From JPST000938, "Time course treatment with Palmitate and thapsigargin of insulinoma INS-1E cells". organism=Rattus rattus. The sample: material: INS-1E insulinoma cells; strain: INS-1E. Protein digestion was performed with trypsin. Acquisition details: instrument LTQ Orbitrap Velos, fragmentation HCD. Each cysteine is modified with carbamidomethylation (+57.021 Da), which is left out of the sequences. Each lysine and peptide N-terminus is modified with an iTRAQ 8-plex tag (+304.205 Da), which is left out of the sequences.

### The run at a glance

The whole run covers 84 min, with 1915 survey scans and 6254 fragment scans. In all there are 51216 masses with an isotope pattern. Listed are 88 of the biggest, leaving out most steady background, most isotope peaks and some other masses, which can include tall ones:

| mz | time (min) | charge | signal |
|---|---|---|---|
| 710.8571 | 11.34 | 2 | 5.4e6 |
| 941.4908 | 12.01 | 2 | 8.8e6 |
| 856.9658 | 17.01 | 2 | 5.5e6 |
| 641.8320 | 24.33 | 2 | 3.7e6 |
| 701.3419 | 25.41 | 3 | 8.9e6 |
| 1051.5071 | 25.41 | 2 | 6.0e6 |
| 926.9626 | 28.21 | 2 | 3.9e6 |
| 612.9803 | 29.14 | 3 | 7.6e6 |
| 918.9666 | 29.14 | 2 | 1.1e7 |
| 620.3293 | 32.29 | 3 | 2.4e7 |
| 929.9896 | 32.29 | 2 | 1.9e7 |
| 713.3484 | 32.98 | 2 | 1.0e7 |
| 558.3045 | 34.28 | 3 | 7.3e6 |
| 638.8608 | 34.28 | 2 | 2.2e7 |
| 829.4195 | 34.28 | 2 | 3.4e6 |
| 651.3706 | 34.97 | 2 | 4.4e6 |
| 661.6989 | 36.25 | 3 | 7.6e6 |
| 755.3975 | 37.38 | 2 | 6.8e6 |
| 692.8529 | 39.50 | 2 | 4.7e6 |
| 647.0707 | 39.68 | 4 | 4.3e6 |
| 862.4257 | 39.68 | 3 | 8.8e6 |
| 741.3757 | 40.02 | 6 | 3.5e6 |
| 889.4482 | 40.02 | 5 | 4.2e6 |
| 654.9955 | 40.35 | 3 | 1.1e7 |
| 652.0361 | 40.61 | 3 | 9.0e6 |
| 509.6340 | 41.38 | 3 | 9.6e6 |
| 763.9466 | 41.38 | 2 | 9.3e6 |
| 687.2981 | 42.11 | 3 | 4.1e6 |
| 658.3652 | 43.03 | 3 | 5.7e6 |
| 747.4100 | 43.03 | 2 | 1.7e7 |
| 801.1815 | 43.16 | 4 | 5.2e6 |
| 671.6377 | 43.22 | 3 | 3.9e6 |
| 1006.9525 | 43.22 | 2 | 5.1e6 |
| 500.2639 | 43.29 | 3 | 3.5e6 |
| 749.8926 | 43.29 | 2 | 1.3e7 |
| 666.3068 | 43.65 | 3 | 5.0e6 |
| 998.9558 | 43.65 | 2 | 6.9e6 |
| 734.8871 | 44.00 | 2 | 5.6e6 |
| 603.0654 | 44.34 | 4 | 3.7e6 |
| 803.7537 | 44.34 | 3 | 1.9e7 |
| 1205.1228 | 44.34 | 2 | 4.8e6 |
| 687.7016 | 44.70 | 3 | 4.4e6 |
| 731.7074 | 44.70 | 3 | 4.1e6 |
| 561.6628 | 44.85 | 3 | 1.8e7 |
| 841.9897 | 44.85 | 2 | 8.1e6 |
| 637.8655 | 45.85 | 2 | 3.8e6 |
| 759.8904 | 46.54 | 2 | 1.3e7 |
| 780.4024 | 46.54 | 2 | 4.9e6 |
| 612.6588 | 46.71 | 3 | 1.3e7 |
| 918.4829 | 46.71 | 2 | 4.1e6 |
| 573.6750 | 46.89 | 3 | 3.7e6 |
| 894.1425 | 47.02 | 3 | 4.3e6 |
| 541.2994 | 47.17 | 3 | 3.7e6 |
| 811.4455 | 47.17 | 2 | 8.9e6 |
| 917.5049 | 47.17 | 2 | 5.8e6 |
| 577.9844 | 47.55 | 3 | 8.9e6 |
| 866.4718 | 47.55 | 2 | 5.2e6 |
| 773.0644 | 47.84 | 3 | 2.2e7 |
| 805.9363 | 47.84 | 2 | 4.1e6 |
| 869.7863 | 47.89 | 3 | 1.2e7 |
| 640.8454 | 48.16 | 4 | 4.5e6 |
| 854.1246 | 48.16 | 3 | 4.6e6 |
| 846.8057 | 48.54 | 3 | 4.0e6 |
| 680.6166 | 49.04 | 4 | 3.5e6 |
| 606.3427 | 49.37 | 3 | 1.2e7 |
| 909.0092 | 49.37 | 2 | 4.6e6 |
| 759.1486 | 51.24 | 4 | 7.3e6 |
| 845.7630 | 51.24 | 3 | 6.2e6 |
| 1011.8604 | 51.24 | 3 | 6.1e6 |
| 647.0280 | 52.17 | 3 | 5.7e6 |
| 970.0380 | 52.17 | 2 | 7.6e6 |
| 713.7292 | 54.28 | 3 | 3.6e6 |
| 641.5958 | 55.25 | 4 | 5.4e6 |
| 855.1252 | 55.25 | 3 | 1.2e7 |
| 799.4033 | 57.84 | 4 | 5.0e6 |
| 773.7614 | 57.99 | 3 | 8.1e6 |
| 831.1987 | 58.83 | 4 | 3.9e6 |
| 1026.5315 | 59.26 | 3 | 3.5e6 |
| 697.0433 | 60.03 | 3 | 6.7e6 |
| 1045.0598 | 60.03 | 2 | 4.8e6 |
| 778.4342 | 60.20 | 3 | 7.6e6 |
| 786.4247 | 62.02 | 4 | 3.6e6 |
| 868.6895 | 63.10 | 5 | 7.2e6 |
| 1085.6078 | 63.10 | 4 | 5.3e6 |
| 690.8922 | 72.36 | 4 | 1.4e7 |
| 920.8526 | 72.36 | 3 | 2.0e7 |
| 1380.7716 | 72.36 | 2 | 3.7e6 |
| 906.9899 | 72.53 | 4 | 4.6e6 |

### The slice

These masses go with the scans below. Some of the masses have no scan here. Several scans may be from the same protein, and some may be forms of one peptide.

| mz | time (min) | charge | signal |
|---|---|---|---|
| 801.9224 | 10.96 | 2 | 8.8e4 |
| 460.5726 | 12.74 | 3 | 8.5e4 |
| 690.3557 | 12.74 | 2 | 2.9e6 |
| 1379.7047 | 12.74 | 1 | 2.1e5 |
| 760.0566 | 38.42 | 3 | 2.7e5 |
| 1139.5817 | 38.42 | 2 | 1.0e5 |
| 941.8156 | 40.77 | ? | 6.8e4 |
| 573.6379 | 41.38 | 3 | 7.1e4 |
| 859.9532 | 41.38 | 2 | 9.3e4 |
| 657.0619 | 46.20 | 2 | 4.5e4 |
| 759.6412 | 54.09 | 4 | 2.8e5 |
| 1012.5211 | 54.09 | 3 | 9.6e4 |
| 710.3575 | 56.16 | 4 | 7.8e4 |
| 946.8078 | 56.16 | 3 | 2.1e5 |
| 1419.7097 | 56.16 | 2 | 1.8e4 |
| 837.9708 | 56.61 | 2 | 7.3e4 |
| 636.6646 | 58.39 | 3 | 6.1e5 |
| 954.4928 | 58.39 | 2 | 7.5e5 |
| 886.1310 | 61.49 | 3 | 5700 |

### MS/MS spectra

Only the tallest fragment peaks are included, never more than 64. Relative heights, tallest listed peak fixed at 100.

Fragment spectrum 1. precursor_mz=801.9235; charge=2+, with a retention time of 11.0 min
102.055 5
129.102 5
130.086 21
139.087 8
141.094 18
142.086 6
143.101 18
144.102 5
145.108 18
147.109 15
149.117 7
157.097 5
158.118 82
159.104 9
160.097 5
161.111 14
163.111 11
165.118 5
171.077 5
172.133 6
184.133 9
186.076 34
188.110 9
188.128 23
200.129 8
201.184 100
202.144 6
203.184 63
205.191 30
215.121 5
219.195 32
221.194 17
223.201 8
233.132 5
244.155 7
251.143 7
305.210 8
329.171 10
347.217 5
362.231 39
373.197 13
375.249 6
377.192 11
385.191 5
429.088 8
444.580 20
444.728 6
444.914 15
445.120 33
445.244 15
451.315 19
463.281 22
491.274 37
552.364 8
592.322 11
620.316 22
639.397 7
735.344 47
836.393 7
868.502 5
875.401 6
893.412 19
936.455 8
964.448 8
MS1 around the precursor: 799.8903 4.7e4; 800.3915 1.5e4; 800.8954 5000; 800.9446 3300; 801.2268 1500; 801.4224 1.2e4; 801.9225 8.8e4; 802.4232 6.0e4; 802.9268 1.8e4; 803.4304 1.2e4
Possible peptides: {"GEEDTGASTK": 0.99}
Fragment matches: imm E (102.055); tag ion (305.210); b1 (362.231); y1 (451.315); a2 (463.281); b2 (491.274); y2 (552.364); a3 (592.322); b3 (620.316); y3 (639.397); b4 (735.344); b5 (836.393); y6 (868.502); b6-18 (875.401); b6 (893.412); a7 (936.455); b7 (964.448)

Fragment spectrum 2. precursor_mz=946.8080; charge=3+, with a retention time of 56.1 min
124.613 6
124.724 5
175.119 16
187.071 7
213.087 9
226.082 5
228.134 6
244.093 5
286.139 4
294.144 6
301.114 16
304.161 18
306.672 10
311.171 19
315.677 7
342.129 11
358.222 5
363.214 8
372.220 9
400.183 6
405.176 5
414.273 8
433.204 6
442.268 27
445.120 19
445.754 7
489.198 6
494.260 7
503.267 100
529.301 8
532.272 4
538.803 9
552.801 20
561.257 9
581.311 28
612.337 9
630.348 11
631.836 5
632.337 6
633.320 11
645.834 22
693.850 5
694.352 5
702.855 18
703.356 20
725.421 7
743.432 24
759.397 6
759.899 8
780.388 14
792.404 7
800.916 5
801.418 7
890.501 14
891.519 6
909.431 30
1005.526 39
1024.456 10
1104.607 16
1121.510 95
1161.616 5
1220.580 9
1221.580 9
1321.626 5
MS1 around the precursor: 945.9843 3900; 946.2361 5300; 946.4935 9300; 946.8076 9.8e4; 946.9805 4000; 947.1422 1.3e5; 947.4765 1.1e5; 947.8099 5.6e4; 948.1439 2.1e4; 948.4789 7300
Possible peptides: {"HSTIFDVGENLTVPDEFTVEER": 0.99}
Fragment matches: y1 (175.119); internal GE (187.071); internal PD (213.087); internal EN-18 (226.082); internal NL (228.134); internal EN (244.093); internal VGE (286.139); internal GEN (301.114); y2 (304.161); b3-18^2 (306.672); b3^2 (315.677); internal PDE (342.129); b4-18^2 (363.214); b4^2 (372.220); internal VGEN (400.183); a1 (414.273); y3 (433.204); b1 (442.268); b5^2 (445.754); internal PDEF (489.198); b6-18^2 (494.260); b6^2 (503.267); b2 (529.301); y4 (532.272); b7^2 (552.801); y9^2 (561.257); b8^2 (581.311); b3-18 (612.337); b3 (630.348); y5 (633.320); b9^2 (645.834); b10-18^2 (693.850); b10-18^2 isotope (694.352); b10^2 (702.855); b10^2 isotope (703.356); b4-18 (725.421); b4 (743.432); b11^2 (759.397); b11^2 isotope (759.899); y6 (780.388); b12-18^2 (800.916); b12-18^2 isotope (801.418); b5 (890.501); b5 isotope (891.519); y7 (909.431); b6 (1005.526); y8 (1024.456); b7 (1104.607); y9 (1121.510); b8 (1161.616); y10 (1220.580); y10 isotope (1221.580); y11 (1321.626)

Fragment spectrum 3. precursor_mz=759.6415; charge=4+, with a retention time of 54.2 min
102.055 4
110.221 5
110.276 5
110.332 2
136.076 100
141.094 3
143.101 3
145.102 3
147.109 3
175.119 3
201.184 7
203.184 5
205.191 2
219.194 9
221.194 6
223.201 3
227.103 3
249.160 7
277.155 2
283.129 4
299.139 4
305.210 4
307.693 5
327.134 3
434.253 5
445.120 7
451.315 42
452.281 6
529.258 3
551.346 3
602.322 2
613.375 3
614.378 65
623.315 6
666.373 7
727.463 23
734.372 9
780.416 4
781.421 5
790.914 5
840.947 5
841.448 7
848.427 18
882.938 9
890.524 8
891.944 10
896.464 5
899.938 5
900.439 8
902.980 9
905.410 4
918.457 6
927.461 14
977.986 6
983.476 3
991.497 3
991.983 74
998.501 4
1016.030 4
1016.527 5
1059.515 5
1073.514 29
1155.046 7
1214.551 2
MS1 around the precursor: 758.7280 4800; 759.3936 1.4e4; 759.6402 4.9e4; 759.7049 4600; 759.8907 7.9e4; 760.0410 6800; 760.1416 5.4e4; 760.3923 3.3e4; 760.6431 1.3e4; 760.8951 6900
Possible peptides: {"FVDNISSREDIDSAEYYLYK": 0.99}
Fragment matches: imm E (102.055); imm Y (136.076); internal YL-28 (249.160); internal YL (277.155); internal YY-28 (299.139); tag ion (305.210); y2^2 (307.693); internal YY (327.134); y1 (451.315); b1 (452.281); b2 (551.346); y2 (614.378); b3 (666.373); y3 (727.463); b10^2 (734.372); b4 (780.416); b11^2 (790.914); b12^2 (848.427); b13-18^2 (882.938); y4 (890.524); b13^2 (891.944); b14-18^2 (918.457); b14^2 (927.461); b15-17^2 (983.476); b15^2 (991.983); b16^2 (1073.514); b17^2 (1155.046)

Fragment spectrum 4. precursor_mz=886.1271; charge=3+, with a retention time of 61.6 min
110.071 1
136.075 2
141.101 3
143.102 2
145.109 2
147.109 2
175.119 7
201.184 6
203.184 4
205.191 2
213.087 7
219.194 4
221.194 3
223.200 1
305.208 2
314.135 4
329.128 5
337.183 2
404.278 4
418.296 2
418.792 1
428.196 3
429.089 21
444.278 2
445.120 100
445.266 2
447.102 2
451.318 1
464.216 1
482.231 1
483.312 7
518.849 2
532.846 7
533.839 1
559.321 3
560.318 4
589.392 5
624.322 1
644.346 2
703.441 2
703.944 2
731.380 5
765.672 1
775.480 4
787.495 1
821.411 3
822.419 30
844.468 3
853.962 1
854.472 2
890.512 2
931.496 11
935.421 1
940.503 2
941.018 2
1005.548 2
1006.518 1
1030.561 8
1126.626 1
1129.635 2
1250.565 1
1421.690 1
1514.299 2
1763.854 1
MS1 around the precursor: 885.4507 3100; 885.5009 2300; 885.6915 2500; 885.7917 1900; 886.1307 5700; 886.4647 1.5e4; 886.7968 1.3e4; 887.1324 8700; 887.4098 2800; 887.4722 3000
Possible peptides: unassigned

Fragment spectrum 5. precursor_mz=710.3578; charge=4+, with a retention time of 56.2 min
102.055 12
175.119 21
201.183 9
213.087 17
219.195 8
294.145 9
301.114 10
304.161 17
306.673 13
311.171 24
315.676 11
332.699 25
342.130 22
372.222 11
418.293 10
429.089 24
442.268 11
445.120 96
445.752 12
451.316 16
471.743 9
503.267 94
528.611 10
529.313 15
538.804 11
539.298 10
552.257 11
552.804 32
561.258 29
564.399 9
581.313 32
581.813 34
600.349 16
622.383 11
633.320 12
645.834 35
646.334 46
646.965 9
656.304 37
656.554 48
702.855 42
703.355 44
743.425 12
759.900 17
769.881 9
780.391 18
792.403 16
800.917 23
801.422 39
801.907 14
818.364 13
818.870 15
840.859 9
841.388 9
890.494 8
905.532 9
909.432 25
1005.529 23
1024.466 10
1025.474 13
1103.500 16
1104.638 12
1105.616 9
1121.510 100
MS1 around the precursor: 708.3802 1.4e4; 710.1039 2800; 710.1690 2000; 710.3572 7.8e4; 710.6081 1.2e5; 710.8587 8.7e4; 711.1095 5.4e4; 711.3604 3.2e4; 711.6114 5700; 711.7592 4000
The same neutral mass as scan 2, at another charge and at about the same time. The peaks in common include scan 2's y1, y2, y5, y6, y7, y8, y9 and y9^2.
Possible peptides: {"HSTIFDVGENLTVPDEFTVEER": 0.99}
Fragment matches: imm E (102.055); y1 (175.119); internal PD (213.087); internal GEN (301.114); y2 (304.161); b3-18^2 (306.673); b3^2 (315.676); internal PDE (342.130); b4^2 (372.222); b1 (442.268); b5^2 (445.752); b6^2 (503.267); y9-18^2 (552.257); b7^2 (552.804); y9^2 (561.258); b8^2 (581.313); b8^2 isotope (581.813); y5 (633.320); b9^2 (645.834); b9^2 isotope (646.334); b10^2 (702.855); b10^2 isotope (703.355); b4 (743.425); y6 (780.391); b12-18^2 (800.917); b12-18^2 isotope (801.422); b5 (890.494); y7 (909.432); b6 (1005.529); y8 (1024.466); y8 isotope (1025.474); y9-18 (1103.500); y9 (1121.510)

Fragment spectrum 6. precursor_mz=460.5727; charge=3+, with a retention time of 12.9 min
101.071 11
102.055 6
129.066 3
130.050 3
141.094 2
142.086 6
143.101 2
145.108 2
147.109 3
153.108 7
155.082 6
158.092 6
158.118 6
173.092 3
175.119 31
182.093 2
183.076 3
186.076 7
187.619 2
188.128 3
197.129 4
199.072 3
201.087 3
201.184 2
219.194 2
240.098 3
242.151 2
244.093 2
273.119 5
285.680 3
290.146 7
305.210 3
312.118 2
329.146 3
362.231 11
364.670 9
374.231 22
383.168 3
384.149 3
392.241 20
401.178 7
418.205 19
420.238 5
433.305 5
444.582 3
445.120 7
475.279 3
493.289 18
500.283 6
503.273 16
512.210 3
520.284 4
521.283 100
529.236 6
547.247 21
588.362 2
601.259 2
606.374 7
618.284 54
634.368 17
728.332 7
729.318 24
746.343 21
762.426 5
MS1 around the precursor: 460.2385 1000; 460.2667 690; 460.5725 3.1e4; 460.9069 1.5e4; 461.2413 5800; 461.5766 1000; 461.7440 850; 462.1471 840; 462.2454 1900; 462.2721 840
Possible peptides: {"SEIQAEQDR": 0.99}
Fragment matches: imm Q (101.071); imm E (102.055); y1-17 (158.092); internal AE-28 (173.092); y1 (175.119); internal AE-18 (183.076); internal AE (201.087); internal IQ (242.151); internal QD (244.093); y2-17 (273.119); y2 (290.146); tag ion (305.210); internal QAE (329.146); y6-18^2 (364.670); b1 (392.241); y3-17 (401.178); y3 (418.205); a2 (493.289); b2-18 (503.273); b2 (521.283); y4-18 (529.236); y4 (547.247); y5-17 (601.259); a3 (606.374); y5 (618.284); b3 (634.368); y6-18 (728.332); y6-17 (729.318); y6 (746.343); b4 (762.426)

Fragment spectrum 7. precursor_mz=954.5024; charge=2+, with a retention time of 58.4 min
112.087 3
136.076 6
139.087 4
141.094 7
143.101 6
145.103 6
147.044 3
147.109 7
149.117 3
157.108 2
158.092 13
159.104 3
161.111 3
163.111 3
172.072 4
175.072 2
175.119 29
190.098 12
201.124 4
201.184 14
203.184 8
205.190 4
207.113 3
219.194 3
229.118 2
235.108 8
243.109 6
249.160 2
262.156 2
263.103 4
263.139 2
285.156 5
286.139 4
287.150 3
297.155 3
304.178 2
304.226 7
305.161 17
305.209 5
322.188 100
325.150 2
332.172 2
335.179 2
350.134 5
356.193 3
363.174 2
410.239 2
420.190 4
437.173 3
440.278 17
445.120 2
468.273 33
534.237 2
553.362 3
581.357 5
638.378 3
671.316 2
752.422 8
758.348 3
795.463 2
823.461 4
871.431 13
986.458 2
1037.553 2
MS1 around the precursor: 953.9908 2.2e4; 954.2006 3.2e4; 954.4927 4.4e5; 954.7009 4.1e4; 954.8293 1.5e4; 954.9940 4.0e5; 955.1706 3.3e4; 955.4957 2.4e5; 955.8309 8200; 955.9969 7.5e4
Possible peptides: {"YLGNAVDLSSFDFR": 0.90}
Fragment matches: imm R-17 (112.087); imm Y (136.076); y1-18 (157.108); y1-17 (158.092); internal GN (172.072); internal SS (175.072); y1 (175.119); internal LS (201.124); internal SF-28 (207.113); internal DL (229.118); internal SF (235.108); internal GNA (243.109); internal FD (263.103); internal LGN (285.156); internal AVD (286.139); y2-18 (304.178); y2-17 (305.161); tag ion (305.209); y2 (322.188); internal SFD (350.134); internal LGNA (356.193); y3-17 (420.190); internal SSFD (437.173); a1 (440.278); b1 (468.273); a2 (553.362); b2 (581.357); b3 (638.378); y5 (671.316); b4 (752.422); y6 (758.348); a5 (795.463); b5 (823.461); y7 (871.431); y8 (986.458); b7 (1037.553)

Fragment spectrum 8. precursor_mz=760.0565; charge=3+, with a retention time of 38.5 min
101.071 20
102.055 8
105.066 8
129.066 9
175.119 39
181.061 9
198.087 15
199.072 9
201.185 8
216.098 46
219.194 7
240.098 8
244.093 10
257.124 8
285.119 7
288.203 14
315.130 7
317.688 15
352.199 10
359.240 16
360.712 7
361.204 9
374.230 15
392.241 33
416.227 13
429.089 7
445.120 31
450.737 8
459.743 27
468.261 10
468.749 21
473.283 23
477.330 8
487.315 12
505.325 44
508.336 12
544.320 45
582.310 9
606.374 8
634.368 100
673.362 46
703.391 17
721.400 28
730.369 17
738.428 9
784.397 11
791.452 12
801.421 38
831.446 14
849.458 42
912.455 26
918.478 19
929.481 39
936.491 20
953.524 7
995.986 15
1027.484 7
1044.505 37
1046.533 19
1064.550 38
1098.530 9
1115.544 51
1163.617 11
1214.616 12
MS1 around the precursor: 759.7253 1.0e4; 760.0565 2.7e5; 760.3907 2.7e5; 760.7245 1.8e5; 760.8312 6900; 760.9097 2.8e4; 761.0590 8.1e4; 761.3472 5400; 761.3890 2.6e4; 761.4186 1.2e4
Possible peptides: {"SLESQSQVADQQEANALR": 0.99}
Fragment matches: imm Q (101.071); imm E (102.055); y1 (175.119); internal SQ-18 (198.087); internal SQ (216.098); internal DQ (244.093); internal QQ (257.124); y2 (288.203); internal ADQ (315.130); y3 (359.240); b1 (392.241); y4 (473.283); a2 (477.330); b2-18 (487.315); b2 (505.325); y5 (544.320); a3 (606.374); b3 (634.368); y6 (673.362); b4-18 (703.391); b4 (721.400); y7-17 (784.397); y7 (801.421); b5-18 (831.446); b5 (849.458); y8-17 (912.455); b6-18 (918.478); y8 (929.481); b6 (936.491); y9-17 (1027.484); y9 (1044.505); b7-18 (1046.533); b7 (1064.550); y10 (1115.544); b8 (1163.617); y11 (1214.616)

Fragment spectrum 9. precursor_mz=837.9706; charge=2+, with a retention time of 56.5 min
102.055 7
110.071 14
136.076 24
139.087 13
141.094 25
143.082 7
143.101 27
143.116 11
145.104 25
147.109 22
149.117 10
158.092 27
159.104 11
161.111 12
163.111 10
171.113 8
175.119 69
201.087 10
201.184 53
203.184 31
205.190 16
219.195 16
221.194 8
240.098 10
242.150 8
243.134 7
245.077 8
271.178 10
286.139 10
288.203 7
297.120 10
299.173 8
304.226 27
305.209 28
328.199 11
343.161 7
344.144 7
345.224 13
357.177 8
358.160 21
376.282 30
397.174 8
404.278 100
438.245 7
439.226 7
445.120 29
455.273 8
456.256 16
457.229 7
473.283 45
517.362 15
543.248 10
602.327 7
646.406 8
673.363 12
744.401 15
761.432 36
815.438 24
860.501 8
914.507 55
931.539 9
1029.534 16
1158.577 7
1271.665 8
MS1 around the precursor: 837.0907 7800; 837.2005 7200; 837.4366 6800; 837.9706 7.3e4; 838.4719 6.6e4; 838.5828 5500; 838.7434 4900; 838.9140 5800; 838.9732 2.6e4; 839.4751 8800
Possible peptides: {"VLEDVAAAEQGLR": 0.99}
Fragment matches: imm E (102.055); internal AA (143.082); internal VA-28 (143.116); y1-17 (158.092); internal VA (171.113); y1 (175.119); internal AE (201.087); internal VAA (242.150); internal LE (243.134); internal ED (245.077); y2-17 (271.178); internal DVA (286.139); y2 (288.203); internal QGL (299.173); tag ion (305.209); y3-17 (328.199); internal AAAE (343.161); internal EDV (344.144); y3 (345.224); internal DVAA (357.177); internal LED (358.160); a1 (376.282); b1 (404.278); y4-18 (455.273); y4-17 (456.256); internal LEDV (457.229); y4 (473.283); b2 (517.362); y5 (602.327); b3 (646.406); y6 (673.363); y7 (744.401); b4 (761.432); y8 (815.438); b5 (860.501); y9 (914.507); b6 (931.539); y10 (1029.534); y11 (1158.577); y12 (1271.665)

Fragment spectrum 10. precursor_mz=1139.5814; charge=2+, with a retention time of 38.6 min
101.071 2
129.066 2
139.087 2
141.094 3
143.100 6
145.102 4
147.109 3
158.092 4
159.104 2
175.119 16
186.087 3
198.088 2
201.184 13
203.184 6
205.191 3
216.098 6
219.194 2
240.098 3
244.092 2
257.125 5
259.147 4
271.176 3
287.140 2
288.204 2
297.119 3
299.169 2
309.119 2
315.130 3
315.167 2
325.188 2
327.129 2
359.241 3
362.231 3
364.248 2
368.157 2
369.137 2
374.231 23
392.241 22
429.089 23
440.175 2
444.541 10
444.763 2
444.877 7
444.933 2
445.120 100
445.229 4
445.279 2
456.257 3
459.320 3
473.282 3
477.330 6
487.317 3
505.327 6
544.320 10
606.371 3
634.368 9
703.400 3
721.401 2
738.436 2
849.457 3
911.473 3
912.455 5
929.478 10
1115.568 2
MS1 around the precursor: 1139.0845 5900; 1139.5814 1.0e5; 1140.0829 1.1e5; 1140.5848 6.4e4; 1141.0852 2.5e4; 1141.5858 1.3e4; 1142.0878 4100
The same neutral mass as scan 8, at another charge and at about the same time. Shared peaks include scan 8's b4, b5, y1, y2, y3, y4, y5 and y8.
Possible peptides: {"SLESQSQVADQQEANALR": 0.99}
Fragment matches: imm Q (101.071); y1-17 (158.092); y1 (175.119); internal ANA (257.125); y2-17 (271.176); y2 (288.204); internal QVA (299.169); internal ADQ (315.130); internal SQV (315.167); y3 (359.241); a1 (364.248); b1 (392.241); y4-17 (456.257); y4 (473.282); a2 (477.330); b2-18 (487.317); b2 (505.327); y5 (544.320); a3 (606.371); b3 (634.368); b4-18 (703.400); b4 (721.401); b5 (849.457); y8-18 (911.473); y8-17 (912.455); y8 (929.478)

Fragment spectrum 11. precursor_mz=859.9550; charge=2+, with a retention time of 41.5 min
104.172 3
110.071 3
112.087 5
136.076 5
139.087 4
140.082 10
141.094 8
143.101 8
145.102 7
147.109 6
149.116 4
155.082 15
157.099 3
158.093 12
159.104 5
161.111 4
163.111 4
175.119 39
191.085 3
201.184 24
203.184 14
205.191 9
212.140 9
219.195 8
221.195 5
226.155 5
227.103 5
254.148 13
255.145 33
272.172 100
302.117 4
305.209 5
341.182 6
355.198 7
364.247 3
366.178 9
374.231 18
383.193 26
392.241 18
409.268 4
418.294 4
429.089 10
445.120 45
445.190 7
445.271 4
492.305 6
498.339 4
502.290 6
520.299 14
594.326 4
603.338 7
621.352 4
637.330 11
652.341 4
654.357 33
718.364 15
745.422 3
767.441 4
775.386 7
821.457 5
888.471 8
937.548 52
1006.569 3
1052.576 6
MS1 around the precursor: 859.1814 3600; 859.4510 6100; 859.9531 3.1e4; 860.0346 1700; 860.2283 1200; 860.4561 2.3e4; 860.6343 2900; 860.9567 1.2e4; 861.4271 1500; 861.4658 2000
Possible peptides: {"SQM[Oxidation]DGLIPGVEPR": 0.99}
Fragment matches: imm R-17 (112.087); internal PG (155.082); internal GV (157.099); y1-17 (158.093); y1 (175.119); internal EP (227.103); internal PGV (254.148); y2-17 (255.145); y2 (272.172); tag ion (305.209); a1 (364.247); internal PGVE (383.193); b1 (392.241); a2 (492.305); b2-18 (502.290); b2 (520.299); b3-64 (603.338); y6-17 (637.330); y6 (654.357); b4-64 (718.364); y7 (767.441); b5-64 (775.386); b6-64 (888.471); y9 (937.548); y10 (1052.576)

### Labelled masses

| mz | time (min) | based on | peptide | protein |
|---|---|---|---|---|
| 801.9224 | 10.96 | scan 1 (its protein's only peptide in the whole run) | GEEDTGASTK | Nsrp1 (rests on one peptide) |
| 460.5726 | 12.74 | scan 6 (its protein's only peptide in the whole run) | SEIQAEQDR | Immt (rests on one peptide) |
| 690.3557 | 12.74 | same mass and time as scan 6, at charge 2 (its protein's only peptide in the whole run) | SEIQAEQDR | Immt (rests on one peptide) |
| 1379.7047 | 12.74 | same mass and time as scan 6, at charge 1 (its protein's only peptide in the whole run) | SEIQAEQDR | Immt (rests on one peptide) |
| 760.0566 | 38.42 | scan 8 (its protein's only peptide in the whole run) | SLESQSQVADQQEANALR | Parp10 (rests on one peptide) |
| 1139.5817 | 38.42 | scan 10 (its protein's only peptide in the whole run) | SLESQSQVADQQEANALR | Parp10 (rests on one peptide) |
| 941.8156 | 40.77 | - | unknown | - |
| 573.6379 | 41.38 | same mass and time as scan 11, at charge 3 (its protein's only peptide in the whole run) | SQM[Oxidation]DGLIPGVEPR | Nop58 (rests on one peptide) |
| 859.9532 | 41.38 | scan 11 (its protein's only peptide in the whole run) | SQM[Oxidation]DGLIPGVEPR | Nop58 (rests on one peptide) |
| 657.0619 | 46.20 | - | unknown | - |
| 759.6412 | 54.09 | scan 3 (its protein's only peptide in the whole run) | FVDNISSREDIDSAEYYLYK | Mrps27 (rests on one peptide) |
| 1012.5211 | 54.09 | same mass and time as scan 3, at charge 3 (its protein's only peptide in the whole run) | FVDNISSREDIDSAEYYLYK | Mrps27 (rests on one peptide) |
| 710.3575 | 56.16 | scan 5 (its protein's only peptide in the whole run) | HSTIFDVGENLTVPDEFTVEER | Slc25a25 (rests on one peptide) |
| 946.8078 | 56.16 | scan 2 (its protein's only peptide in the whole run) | HSTIFDVGENLTVPDEFTVEER | Slc25a25 (rests on one peptide) |
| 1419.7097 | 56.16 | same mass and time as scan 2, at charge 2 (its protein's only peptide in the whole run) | HSTIFDVGENLTVPDEFTVEER | Slc25a25 (rests on one peptide) |
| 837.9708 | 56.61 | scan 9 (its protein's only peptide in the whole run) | VLEDVAAAEQGLR | Dapk3 (rests on one peptide) |
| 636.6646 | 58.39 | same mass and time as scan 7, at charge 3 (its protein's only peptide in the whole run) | YLGNAVDLSSFDFR | RCG46680, isoform CRA_b (A6IY09) (rests on one peptide) |
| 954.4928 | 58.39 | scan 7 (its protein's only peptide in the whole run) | YLGNAVDLSSFDFR | RCG46680, isoform CRA_b (A6IY09) (rests on one peptide) |
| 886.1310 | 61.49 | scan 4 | unknown | - |